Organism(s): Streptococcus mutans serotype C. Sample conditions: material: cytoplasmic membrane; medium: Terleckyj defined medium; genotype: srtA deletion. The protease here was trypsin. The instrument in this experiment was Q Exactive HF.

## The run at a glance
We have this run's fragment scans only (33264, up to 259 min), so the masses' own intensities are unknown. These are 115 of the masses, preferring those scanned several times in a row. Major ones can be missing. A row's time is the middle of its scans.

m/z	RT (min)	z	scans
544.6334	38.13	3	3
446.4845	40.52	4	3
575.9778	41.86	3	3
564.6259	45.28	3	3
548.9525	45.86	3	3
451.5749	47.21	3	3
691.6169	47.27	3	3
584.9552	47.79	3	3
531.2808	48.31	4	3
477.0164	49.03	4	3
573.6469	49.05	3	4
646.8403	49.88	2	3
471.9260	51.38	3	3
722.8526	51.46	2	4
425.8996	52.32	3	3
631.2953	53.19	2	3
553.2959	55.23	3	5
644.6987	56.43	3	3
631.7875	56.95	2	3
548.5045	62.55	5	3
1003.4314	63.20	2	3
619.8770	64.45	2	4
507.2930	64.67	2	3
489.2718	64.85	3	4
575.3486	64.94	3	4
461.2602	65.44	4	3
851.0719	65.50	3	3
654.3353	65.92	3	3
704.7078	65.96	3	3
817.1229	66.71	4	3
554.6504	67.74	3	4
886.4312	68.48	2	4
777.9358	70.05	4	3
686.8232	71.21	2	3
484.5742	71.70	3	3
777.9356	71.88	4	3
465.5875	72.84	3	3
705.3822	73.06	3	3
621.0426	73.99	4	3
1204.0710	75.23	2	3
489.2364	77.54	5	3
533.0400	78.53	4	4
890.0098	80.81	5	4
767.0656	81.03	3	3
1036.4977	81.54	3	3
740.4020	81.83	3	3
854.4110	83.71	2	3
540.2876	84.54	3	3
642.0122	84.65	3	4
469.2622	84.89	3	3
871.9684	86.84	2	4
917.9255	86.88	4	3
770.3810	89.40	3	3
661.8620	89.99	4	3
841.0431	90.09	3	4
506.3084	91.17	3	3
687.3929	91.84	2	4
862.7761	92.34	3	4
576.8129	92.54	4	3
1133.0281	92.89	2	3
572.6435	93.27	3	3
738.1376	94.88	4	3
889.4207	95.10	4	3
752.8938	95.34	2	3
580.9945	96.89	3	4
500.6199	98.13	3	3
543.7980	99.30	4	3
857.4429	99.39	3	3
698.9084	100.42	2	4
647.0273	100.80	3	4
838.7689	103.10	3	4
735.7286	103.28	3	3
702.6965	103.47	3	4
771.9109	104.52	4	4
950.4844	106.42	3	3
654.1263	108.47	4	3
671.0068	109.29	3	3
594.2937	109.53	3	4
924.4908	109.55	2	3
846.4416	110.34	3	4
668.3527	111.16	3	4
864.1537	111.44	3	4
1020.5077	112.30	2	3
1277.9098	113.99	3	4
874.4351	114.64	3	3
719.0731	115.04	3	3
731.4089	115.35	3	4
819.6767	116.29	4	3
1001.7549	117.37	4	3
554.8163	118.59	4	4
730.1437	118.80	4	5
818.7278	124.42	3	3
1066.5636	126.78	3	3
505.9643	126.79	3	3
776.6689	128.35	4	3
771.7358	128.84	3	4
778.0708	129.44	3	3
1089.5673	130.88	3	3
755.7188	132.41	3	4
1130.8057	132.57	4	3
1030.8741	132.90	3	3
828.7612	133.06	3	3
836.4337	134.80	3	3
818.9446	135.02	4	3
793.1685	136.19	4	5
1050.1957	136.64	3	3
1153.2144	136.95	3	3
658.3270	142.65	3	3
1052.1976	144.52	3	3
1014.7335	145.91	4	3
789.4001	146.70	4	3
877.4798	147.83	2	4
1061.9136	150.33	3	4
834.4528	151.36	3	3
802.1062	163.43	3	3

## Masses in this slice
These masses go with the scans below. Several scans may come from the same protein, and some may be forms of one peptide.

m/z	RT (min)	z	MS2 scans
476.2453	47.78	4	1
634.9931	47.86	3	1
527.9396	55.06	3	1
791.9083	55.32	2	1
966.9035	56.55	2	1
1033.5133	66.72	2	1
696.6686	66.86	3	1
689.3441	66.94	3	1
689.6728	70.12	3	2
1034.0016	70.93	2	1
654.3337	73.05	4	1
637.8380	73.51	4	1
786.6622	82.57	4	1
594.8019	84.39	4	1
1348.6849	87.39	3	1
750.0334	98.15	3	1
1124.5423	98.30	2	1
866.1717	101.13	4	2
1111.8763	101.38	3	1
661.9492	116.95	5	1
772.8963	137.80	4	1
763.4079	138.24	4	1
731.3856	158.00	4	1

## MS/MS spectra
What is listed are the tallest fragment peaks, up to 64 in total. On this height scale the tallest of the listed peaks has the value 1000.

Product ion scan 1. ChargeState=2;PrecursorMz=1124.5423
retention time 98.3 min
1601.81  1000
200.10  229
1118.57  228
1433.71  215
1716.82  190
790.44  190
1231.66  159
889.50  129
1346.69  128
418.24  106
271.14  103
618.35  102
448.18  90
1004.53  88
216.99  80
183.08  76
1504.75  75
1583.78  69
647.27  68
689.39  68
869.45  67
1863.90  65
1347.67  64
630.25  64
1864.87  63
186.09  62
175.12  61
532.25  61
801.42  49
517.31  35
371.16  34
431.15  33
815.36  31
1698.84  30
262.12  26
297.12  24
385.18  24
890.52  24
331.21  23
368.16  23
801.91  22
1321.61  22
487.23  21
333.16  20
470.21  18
Identified fragments: 175.12 y1, 183.08 b2-NH3, 186.09 int. AN, 200.10 b2, 262.12 int. NF, 271.14 b3, 331.21 y3, 333.16 int. ANF, 368.16 b4-NH3, 371.16 int. DPAS, 385.18 b4, 418.24 y4, 448.18 int. ANFD, 517.31 y5, 532.25 b5, 618.35 y6, 630.25 b6-NH3, 647.27 b6, 689.39 y7, 790.44 y8, 801.42 y16++, 815.36 b8, 889.50 y9, 1004.53 y10, 1118.57 y11, 1231.66 y12, 1346.69 y13, 1433.71 y14, 1504.75 y15, 1583.78 y16-H2O, 1601.81 y16, 1698.84 y17-H2O, 1716.82 y17, 1863.90 y18
Sequence: AQANFDPASDINDVTATVSGVR
ID confidence: firm, 99%
Other contenders: n/a
From: Uncharacterized protein (SMU_503c, Q8DVI5)

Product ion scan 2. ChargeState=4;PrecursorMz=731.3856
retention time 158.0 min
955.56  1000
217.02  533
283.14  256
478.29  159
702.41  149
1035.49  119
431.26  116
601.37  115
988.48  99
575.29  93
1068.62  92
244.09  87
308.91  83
Identified fragments: 244.09 int. GAD, 431.26 y5, 478.29 y11++, 601.37 y7, 702.41 y8, 955.56 y11, 1035.49 b9, 1068.62 y12
Sequence: VGADTYIWEFVSGSSAALLPGVTGIGGLGK
ID confidence: tentative, 60%
Other contenders: n/a
From: Uncharacterized protein (SMU_503c, Q8DVI5), if the peptide is right

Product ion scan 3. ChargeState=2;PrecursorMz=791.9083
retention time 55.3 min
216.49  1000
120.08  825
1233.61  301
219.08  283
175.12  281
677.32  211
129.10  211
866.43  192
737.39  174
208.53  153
Identified fragments: 120.08 imm(F), 175.12 y1, 219.08 b2, 737.39 y7, 866.43 y8, 1233.61 y11-NH3
Sequence: SMIVREESLAGFSR at M+1
ID confidence: good, 90%
Other contenders: n/a
From: Ribonuclease 3 (rnc, Q8DT66)

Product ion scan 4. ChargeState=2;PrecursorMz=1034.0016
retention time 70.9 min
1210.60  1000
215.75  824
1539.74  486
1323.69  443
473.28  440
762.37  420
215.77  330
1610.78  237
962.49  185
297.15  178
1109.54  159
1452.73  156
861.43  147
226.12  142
Identified fragments: 226.12 int. PQ, 297.15 int. PQA, 473.28 y4, 762.37 y7, 861.43 y8, 962.49 y9, 1109.54 y10, 1210.60 y11, 1323.69 y12, 1452.73 y13, 1539.74 y14, 1610.78 y15
Sequence: GSSPQASEITFTVSSN(deam)GQLR
ID confidence: firm, 98%
Other contenders: n/a
From: a variant or close relative of Uncharacterized protein (SMU_503c, Q8DVI5)

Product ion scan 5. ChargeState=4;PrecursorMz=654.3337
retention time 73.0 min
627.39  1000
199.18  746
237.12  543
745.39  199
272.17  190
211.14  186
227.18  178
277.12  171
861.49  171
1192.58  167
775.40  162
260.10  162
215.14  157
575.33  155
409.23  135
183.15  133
Identified fragments: 183.15 int. PI-CO, 199.18 a2, 211.14 int. PI, 215.14 int. LT, 227.18 b2, 627.39 y5, 861.49 y7, 1192.58 y10
Sequence: ILTYNNFGEKLESDESFPIRNK
ID confidence: tentative, 60%
Other contenders: n/a
From: DUF4071 domain-containing protein (SMU_606, Q8DV93), if the peptide is right

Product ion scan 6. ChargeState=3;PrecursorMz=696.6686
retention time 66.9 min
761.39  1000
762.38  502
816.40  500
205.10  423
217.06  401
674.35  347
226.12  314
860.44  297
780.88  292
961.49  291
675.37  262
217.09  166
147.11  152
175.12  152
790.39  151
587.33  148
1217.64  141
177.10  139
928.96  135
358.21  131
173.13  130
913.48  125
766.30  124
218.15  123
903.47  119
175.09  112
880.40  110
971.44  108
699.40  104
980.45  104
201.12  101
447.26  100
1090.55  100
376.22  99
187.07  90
Identified fragments: 173.13 int. TV-CO, 175.12 y1, 201.12 int. TV, 226.12 int. PQ, 587.33 y5, 674.35 y6, 761.39 y7, 766.30 b8, 780.88 y14++, 816.40 y15++, 860.44 y8, 928.96 y17++, 961.49 y9, 1090.55 y10-H2O
Sequence: GSSPQASEITFTVSSNGQLR and a sodium ion in place of a proton (+21.982 Da), position not fixed by the fragments
ID confidence: good, 90%
Other contenders: n/a
From: a variant or close relative of Uncharacterized protein (SMU_503c, Q8DVI5)

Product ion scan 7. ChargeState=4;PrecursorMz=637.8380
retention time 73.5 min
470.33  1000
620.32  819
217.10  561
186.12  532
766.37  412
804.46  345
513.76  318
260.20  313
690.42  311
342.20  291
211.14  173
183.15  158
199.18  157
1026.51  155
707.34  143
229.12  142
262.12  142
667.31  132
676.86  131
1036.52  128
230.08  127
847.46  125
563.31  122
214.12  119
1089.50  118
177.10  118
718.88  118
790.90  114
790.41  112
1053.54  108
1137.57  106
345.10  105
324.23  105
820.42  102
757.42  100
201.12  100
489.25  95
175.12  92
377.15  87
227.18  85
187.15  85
Identified fragments: 183.15 int. PL-CO, 186.12 a2, 187.15 y3++, 199.18 int. LL-CO, 211.14 int. PL, 214.12 b2, 227.18 int. LL, 260.20 y2, 262.12 int. FN, 324.23 int. PLL, 470.33 y4, 513.76 b8++, 620.32 b10++, 676.86 b11++, 690.42 y6, 790.41 b14-H2O++, 790.90 b14-NH3++, 804.46 y7, 1026.51 b8
Sequence: NVIYRHENVNLTSGFNGYPLLK
ID confidence: good, 90%
Other contenders: n/a
From: VTC domain-containing protein (SMU_1945, Q8DS84)

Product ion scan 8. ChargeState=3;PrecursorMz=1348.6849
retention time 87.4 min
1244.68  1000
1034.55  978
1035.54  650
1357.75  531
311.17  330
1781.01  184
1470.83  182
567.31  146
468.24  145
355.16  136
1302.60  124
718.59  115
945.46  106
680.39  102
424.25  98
Identified fragments: 311.17 int. PNV, 355.16 int. PQE, 424.25 int. PNVI, 468.24 y4, 567.31 y5, 680.39 y6, 945.46 b9, 1034.55 y9, 1244.68 y11, 1302.60 b12, 1357.75 y12, 1470.83 y13, 1781.01 y16
Sequence: KATEQTSQAQTQSQSQAEQSNPNVILPIPQELVGTYK at M+2
ID confidence: fair, 75%
Other contenders: n/a
From: Uncharacterized protein (SMU_503c, Q8DVI5), if the peptide is right

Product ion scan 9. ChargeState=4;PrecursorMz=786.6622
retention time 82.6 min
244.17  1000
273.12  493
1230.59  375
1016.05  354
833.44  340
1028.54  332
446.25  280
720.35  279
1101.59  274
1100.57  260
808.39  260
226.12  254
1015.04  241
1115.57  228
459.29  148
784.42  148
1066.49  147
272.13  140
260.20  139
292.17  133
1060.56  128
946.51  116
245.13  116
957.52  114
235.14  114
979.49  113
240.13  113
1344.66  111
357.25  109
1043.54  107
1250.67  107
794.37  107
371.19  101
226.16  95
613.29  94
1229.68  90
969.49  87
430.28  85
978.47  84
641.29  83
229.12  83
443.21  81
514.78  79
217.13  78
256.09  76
Identified fragments: 217.13 int. PF-CO, 226.16 y2-H2O, 229.12 int. VE, 244.17 y2, 245.13 int. PF, 292.17 b2, 357.25 y3, 443.21 int. EEAL, 514.78 y8++, 720.35 b6, 784.42 y6, 833.44 b7, 946.51 b8, 957.52 b16++, 969.49 y16-H2O++, 978.47 y16++, 1015.04 b17++, 1028.54 y8, 1043.54 b9-NH3, 1060.56 b9, 1115.57 y9, 1230.59 y10
Sequence: KYVEEALLNKPEEEKIDSPFYTYLPK
ID confidence: good, 90%
Other contenders: n/a
From: DUF4071 domain-containing protein (SMU_606, Q8DV93)

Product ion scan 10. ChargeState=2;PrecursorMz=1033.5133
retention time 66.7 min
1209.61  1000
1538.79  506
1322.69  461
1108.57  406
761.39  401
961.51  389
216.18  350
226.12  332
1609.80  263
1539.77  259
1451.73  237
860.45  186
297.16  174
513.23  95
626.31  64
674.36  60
Relative to scan 4, the neutral mass is about 0.98 Da lighter. Moved by the same mass: that scan's y7 to 761.39, y8 to 860.45, y9 to 961.51, y10 to 1108.57, y11 to 1209.61.
Identified fragments: 226.12 int. PQ, 297.16 int. PQA, 626.31 int. PQASEI, 674.36 y6, 761.39 y7, 860.45 y8, 961.51 y9, 1108.57 y10, 1209.61 y11, 1322.69 y12, 1451.73 y13, 1538.79 y14, 1609.80 y15
Sequence: GSSPQASEITFTVSSNGQLR
ID confidence: firm, 99%
Other contenders: n/a
From: a variant or close relative of Uncharacterized protein (SMU_503c, Q8DVI5)

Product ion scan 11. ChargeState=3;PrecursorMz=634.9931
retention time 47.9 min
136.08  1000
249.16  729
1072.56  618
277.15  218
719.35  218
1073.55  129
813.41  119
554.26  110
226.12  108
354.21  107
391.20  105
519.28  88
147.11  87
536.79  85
Identified fragments: 136.08 imm(Y), 147.11 y1, 226.12 int. PQ, 249.16 a2, 277.15 b2, 354.21 int. PQK, 519.28 y5, 536.79 y10++, 554.26 int. FDKY, 719.35 y7, 813.41 y14++, 1072.56 y10
Sequence: YLFDKYPQKAEGDLSK at M+1
ID confidence: good, 90%
Other contenders: n/a
From: Ribonuclease 3 (rnc, Q8DT66)

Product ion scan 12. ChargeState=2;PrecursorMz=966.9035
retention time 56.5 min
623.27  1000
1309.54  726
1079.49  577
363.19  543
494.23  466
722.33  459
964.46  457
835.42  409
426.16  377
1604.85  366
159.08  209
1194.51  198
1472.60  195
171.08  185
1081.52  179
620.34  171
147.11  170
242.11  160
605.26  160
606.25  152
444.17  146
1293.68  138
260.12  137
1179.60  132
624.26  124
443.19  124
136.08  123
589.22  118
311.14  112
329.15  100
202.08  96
Identified fragments: nothing assigned
Sequence: no confident match

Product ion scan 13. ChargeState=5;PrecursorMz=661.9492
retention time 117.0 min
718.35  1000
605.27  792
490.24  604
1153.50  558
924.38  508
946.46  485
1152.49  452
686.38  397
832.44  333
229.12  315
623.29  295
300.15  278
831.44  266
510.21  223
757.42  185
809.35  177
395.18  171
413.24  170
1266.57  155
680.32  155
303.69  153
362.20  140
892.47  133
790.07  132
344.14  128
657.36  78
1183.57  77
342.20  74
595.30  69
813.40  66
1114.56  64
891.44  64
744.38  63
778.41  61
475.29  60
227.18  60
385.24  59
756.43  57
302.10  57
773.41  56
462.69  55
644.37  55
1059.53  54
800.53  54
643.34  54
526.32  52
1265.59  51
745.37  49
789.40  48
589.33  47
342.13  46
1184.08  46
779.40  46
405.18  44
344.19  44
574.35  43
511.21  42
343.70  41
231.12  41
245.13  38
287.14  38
Identified fragments: nothing assigned
Sequence: unassigned
Some peaks fit a peptide that may have been co-isolated: AHWDLGEDLDILDWER/3 at m/z 661.65, with 395.18 b3, 490.24 y3, 510.21 b4, 605.27 y4, 680.32 b6, 718.35 y5, 809.35 b7, 831.44 y6, 924.38 b8, 946.46 y7, 1152.49 b10

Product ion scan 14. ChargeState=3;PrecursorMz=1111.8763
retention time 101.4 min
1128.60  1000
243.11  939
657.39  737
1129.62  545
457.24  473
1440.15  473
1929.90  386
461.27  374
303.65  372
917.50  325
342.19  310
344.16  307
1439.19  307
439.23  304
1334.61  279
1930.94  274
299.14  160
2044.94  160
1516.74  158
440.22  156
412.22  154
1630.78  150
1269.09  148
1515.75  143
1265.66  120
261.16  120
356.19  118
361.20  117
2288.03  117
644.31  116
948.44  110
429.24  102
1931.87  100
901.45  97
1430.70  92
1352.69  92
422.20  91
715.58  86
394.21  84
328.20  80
Identified fragments: 243.11 b3, 261.16 y2, 328.20 a4, 342.19 int. PIM, 356.19 b4, 429.24 a5, 439.23 b5-H2O, 440.22 b5-NH3, 457.24 b5, 461.27 y4, 657.39 y6, 917.50 y8, 1128.60 y10, 1265.66 y11, 1352.69 y12, 1439.19 y26++, 1515.75 y13, 1630.78 y14, 2044.94 y18
Sequence: GGQLTPIMFTGSVDGEIDYSHPNPYPVSLNK
ID confidence: good, 90%
Other contenders: n/a
From: Uncharacterized protein (SMU_503c, Q8DVI5)

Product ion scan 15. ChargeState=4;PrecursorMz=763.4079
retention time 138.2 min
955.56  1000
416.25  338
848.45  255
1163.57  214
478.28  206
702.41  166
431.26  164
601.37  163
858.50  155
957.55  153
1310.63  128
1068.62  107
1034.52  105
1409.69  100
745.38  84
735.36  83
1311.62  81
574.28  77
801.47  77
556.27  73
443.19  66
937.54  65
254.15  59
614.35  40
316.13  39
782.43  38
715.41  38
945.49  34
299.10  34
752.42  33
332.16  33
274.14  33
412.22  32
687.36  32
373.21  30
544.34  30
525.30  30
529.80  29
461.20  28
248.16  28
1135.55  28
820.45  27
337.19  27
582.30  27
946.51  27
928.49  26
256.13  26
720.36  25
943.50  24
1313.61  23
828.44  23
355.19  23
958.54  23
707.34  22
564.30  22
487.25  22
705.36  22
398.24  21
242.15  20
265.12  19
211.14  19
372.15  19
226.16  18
Identified fragments: 211.14 b2-NH3, 254.15 int. PGV, 316.13 int. WE, 355.19 int. PGVT, 412.22 int. PGVTG, 431.26 y5, 478.28 y11++, 544.34 y6, 582.30 b10++, 601.37 y7, 702.41 y8, 705.36 b12++, 735.36 b7, 801.47 y9, 820.45 a8, 848.45 b8, 858.50 y10, 937.54 y11-H2O, 955.56 y11, 1034.52 b9, 1068.62 y12, 1163.57 b10, 1310.63 b11, 1409.69 b12
Sequence: KVGADTYIWEFVSGSSAALLPGVTGIGGLGK
ID confidence: good, 90%
Other contenders: n/a
From: Uncharacterized protein (SMU_503c, Q8DVI5)

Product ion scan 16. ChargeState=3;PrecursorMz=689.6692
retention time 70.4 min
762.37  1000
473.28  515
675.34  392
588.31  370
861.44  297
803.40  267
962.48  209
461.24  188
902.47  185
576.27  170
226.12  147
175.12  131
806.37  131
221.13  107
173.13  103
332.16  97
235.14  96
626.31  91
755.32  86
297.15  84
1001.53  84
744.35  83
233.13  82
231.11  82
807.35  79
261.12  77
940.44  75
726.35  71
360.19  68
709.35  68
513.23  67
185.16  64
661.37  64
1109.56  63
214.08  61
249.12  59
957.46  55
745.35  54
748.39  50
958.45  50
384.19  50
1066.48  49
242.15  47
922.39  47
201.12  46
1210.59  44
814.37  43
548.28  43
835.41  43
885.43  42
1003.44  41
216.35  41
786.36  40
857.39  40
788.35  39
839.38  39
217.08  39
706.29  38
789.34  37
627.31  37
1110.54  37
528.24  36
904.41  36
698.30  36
The same neutral mass as scan 4, in a different charge state. Recurring here: that scan's y4, y7, y8, y9 and y10.
Identified fragments: 173.13 int. TV-CO, 175.12 y1, 201.12 int. TV, 214.08 b3-H2O, 217.08 int. SE, 221.13 int. TF-CO, 226.12 int. PQ, 231.11 int. TF-H2O, 242.15 int. QL, 249.12 int. TF, 297.15 int. PQA, 384.19 int. SPQA, 473.28 y4, 513.23 int. PQASE, 528.24 b6, 588.31 y5, 626.31 int. PQASEI, 675.34 y6, 744.35 y7-H2O, 745.35 y7-NH3, 762.37 y7, 839.38 b9-H2O, 857.39 b9, 861.44 y8, 958.45 b10, 962.48 y9, 1109.56 y10
Sequence: GSSPQASEITFTVSSN(deam)GQLR
ID confidence: firm, 99%
Other contenders: n/a
From: a variant or close relative of Uncharacterized protein (SMU_503c, Q8DVI5)

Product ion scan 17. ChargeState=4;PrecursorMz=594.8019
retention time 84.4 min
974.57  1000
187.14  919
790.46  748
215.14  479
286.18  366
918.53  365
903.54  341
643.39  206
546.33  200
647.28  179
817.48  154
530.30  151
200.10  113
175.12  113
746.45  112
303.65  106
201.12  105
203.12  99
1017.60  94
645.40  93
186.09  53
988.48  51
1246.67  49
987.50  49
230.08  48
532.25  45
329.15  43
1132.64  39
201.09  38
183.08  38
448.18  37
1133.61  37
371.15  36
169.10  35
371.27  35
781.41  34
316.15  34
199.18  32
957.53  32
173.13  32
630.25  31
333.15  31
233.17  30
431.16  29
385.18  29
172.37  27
Relative to scan 1, the neutral mass is about 128.11 Da heavier. Recurring here: scan 1's b2, b4, b5 and b6. Shifted by that mass: that scan's y5 to 645.40 (y6 here), y6 to 746.45 (y7 here), y7 to 817.48 (y8 here), y8 to 918.53 (y9 here), y9 to 1017.60 (y10 here).
Identified fragments: 183.08 b2-NH3, 200.10 b2, 316.15 int. SDI, 329.15 int. NDV, 333.15 int. ANF, 371.15 int. DPAS, 385.18 b4, 448.18 int. ANFD, 532.25 b5, 546.33 y5, 630.25 b6-NH3, 645.40 y6, 647.28 b6, 746.45 y7, 781.41 y15++, 817.48 y8, 918.53 y9, 987.50 y19-H2O++, 1017.60 y10, 1132.64 y11, 1246.67 y12
Sequence: AQANFDPASDINDVTATVSGVRK
ID confidence: firm, 99%
Other contenders: n/a
From: Uncharacterized protein (SMU_503c, Q8DVI5)
Likely interfering peptide: TIAIFINQLR/2 at m/z 594.86, with 175.12 y1, 215.14 b2, 286.18 b3, 530.30 y4, 643.39 y5, 790.46 y6, 903.54 y7, 974.57 y8

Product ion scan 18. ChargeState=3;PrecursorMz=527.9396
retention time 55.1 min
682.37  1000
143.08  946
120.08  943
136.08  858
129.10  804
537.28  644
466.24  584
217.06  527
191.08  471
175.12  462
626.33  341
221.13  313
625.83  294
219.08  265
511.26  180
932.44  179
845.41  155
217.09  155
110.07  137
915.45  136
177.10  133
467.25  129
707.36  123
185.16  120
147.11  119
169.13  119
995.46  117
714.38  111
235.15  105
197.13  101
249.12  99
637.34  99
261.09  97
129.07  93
Identified fragments: 120.08 imm(F), 129.07 int. AG, 175.12 y1, 191.08 a2, 219.08 b2, 466.24 y4, 537.28 y5, 625.83 y11++, 626.33 y11++ 13C, 682.37 y12++, 845.41 b7, 932.44 b8, 995.46 y9
Sequence: SMIVREESLAGFSR
ID confidence: firm, 99%
Other contenders: n/a
From: Ribonuclease 3 (rnc, Q8DT66)

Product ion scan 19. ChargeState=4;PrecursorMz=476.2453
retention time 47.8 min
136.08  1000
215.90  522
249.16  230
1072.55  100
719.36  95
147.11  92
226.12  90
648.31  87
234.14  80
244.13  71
Identified fragments: 136.08 imm(Y), 147.11 y1, 226.12 int. PQ, 234.14 y2, 244.13 int. DK, 249.16 a2, 648.31 y6, 719.36 y7, 1072.55 y10
Sequence: YLFDKYPQKAEGDLSK
ID confidence: good, 90%
Other contenders: n/a
From: Ribonuclease 3 (rnc, Q8DT66)

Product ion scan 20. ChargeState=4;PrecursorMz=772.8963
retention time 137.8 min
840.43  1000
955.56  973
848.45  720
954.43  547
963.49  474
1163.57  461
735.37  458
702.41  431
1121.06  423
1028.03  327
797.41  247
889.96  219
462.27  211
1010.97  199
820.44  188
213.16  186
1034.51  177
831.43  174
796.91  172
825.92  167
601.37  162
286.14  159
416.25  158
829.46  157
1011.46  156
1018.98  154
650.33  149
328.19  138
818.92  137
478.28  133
Identified fragments: nothing assigned
Sequence: not identified

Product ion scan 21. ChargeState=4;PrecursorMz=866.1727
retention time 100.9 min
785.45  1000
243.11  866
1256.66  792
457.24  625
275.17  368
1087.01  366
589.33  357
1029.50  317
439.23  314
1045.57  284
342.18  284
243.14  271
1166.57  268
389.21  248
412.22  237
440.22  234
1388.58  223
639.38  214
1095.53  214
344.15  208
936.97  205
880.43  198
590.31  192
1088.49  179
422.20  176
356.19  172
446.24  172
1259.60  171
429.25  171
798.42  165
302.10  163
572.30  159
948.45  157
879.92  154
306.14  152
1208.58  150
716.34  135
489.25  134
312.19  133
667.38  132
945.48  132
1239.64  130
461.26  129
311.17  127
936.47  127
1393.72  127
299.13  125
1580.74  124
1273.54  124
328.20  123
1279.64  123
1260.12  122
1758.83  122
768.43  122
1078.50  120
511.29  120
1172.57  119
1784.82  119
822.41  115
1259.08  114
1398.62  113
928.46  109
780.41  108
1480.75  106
Compared with scan 14, this peptide measures about 128.05 Da heavier. The peaks in common include scan 14's b3, b4 and b5. Moved by the same mass: scan 14's y2 to 389.21 (y3 here), y4 to 589.33 (y5 here), y6 to 785.45 (y7 here), y8 to 1045.57 (y9 here), y10 to 1256.66 (y11 here).
Identified fragments: 243.11 b3, 243.14 int. NK, 275.17 y2, 302.10 int. DGE, 306.14 int. FTG, 312.19 int. LTP, 328.20 a4, 342.18 int. PIM, 356.19 b4, 389.21 y3, 429.25 a5, 439.23 b5-H2O, 440.22 b5-NH3, 457.24 b5, 489.25 int. PIMF, 511.29 int. PVSLN, 572.30 y5-NH3, 589.33 y5, 639.38 a7, 667.38 b7, 768.43 y7-NH3, 780.41 b8-H2O, 785.45 y7, 798.42 b8, 822.41 y14++, 879.92 y15++, 880.43 y15++ 13C, 928.46 b9-NH3, 936.47 y16++, 936.97 y16++ 13C, 945.48 b9, 1029.50 y18++, 1045.57 y9, 1078.50 y19-NH3++, 1087.01 y19++, 1172.57 b12-H2O, 1208.58 y22++, 1239.64 y11-NH3, 1256.66 y11, 1259.08 y23++, 1393.72 y12, 1480.75 y13, 1758.83 y15
Sequence: GGQLTPIMFTGSVDGEIDYSHPNPYPVSLNKQ
ID confidence: firm, 99%
Other contenders: n/a
From: Uncharacterized protein (SMU_503c, Q8DVI5)

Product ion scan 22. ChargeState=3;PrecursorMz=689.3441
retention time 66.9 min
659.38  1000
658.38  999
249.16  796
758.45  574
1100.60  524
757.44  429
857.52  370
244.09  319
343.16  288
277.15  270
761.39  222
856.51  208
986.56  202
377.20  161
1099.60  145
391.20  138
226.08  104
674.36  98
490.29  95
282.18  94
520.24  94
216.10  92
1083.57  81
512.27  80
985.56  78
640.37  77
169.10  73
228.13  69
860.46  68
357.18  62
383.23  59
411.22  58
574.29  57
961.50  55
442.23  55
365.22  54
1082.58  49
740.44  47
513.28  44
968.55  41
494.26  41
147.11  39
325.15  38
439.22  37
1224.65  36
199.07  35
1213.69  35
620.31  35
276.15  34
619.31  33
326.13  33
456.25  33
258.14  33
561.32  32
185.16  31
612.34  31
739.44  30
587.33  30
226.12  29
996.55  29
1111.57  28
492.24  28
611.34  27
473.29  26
The same neutral mass as scan 10, in a different charge state and at about the same time. Recurring here: that scan's y6, y7, y8 and y9.
Identified fragments: 473.29 y4, 587.33 y5, 674.36 y6, 761.39 y7, 860.46 y8, 961.50 y9
Sequence: GSSPQASEITFTVSSNGQLR
ID confidence: good, 90%
Other contenders: n/a
From: a variant or close relative of Uncharacterized protein (SMU_503c, Q8DVI5)
Likely interfering peptide: YLNEVVPALTEK/2 at m/z 688.38, with 147.11 y1, 276.15 y2, 277.15 b2, 377.20 y3, 391.20 b3, 490.29 y4, 520.24 b4, 561.32 y5, 619.31 b5, 658.38 y6, 757.44 y7, 856.51 y8, 985.56 y9, 1099.60 y10, 1100.60 b10

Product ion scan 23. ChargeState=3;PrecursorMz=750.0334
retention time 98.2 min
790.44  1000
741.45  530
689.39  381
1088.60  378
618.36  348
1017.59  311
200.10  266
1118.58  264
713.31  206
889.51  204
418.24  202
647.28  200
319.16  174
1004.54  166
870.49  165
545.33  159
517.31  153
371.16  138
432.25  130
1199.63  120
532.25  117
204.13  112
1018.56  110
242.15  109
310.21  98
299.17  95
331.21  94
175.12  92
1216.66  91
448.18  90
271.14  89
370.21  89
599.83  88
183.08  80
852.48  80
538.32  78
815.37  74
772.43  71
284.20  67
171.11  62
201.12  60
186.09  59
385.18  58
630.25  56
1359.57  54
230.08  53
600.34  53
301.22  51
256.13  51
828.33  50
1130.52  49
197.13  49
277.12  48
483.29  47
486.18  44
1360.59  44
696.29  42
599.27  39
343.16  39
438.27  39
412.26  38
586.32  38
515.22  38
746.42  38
Same neutral mass as scan 1, at another charge and at about the same time. Shared peaks include that scan's y4, y5, y6, y7, y8, y9, y10 and y11.
Identified fragments: 175.12 y1, 183.08 b2-NH3, 186.09 int. AN, 200.10 b2, 201.12 int. VT, 230.08 int. ND, 256.13 int. PAS, 271.14 b3, 331.21 y3, 343.16 int. DIN, 371.16 int. DPAS, 385.18 b4, 418.24 y4, 448.18 int. ANFD, 515.22 b5-NH3, 517.31 y5, 532.25 b5, 618.36 y6, 630.25 b6-NH3, 647.28 b6, 689.39 y7, 772.43 y8-H2O, 790.44 y8, 815.37 b8, 889.51 y9, 1004.54 y10, 1118.58 y11, 1130.52 b11, 1359.57 b13
Sequence: AQANFDPASDINDVTATVSGVR
ID confidence: firm, 99%
Other contenders: n/a
From: Uncharacterized protein (SMU_503c, Q8DVI5)
Likely interfering peptide: LGIQAFEPVLIDGK/2 at m/z 750.43, with 171.11 b2, 204.13 y2, 284.20 b3, 319.16 y3, 412.26 b4, 432.25 y4, 483.29 b5, 545.33 y5, 741.45 y7, 870.49 y8, 1088.60 y10, 1216.66 y11

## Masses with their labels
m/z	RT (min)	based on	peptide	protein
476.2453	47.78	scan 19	YLFDKYPQKAEGDLSK	rnc
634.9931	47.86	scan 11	YLFDKYPQKAEGDLSK at M+1	rnc
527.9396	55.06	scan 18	SMIVREESLAGFSR	rnc
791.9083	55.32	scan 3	SMIVREESLAGFSR at M+1	rnc
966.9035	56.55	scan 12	not assigned	-
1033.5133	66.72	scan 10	GSSPQASEITFTVSSNGQLR	a variant or close relative of Uncharacterized protein (Q8DVI5)
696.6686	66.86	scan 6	GSSPQASEITFTVSSNGQLR + a sodium ion in place of a proton (+21.982 Da) (site open)	a variant or close relative of Uncharacterized protein (Q8DVI5)
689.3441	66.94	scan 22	GSSPQASEITFTVSSNGQLR	a variant or close relative of Uncharacterized protein (Q8DVI5)
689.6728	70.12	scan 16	GSSPQASEITFTVSSN(deam)GQLR	a variant or close relative of Uncharacterized protein (Q8DVI5)
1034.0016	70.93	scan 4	GSSPQASEITFTVSSN(deam)GQLR	a variant or close relative of Uncharacterized protein (Q8DVI5)
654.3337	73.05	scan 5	ILTYNNFGEKLESDESFPIRNK (uncertain)	DUF4071 domain-containing protein (Q8DV93), if the peptide is right
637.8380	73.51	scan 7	NVIYRHENVNLTSGFNGYPLLK	VTC domain-containing protein (Q8DS84)
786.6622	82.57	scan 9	KYVEEALLNKPEEEKIDSPFYTYLPK	DUF4071 domain-containing protein (Q8DV93)
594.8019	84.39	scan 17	AQANFDPASDINDVTATVSGVRK	Uncharacterized protein (Q8DVI5)
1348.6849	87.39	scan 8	KATEQTSQAQTQSQSQAEQSNPNVILPIPQELVGTYK at M+2 (uncertain)	Uncharacterized protein (Q8DVI5), if the peptide is right
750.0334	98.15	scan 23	AQANFDPASDINDVTATVSGVR	Uncharacterized protein (Q8DVI5)
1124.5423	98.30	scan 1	AQANFDPASDINDVTATVSGVR	Uncharacterized protein (Q8DVI5)
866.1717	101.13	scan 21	GGQLTPIMFTGSVDGEIDYSHPNPYPVSLNKQ	Uncharacterized protein (Q8DVI5)
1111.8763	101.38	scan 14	GGQLTPIMFTGSVDGEIDYSHPNPYPVSLNK	Uncharacterized protein (Q8DVI5)
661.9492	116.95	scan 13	not assigned	-
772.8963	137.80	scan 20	not assigned	-
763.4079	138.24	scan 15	KVGADTYIWEFVSGSSAALLPGVTGIGGLGK	Uncharacterized protein (Q8DVI5)
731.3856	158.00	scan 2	VGADTYIWEFVSGSSAALLPGVTGIGGLGK (uncertain)	Uncharacterized protein (Q8DVI5), if the peptide is right

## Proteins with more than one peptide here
- Scans 1, 4, 6, 10, 14, 15, 16, 17, 21, 22 and 23: 6 peptides of Uncharacterized protein (SMU_503c, Q8DVI5) or of its close relatives. Scans 2 and 8 may belong here too.
- Scans 3, 11, 18 and 19: 2 peptides of Ribonuclease 3 (rnc, Q8DT66). These scans cover residues 61-76 and 79-92 of its 231 residues.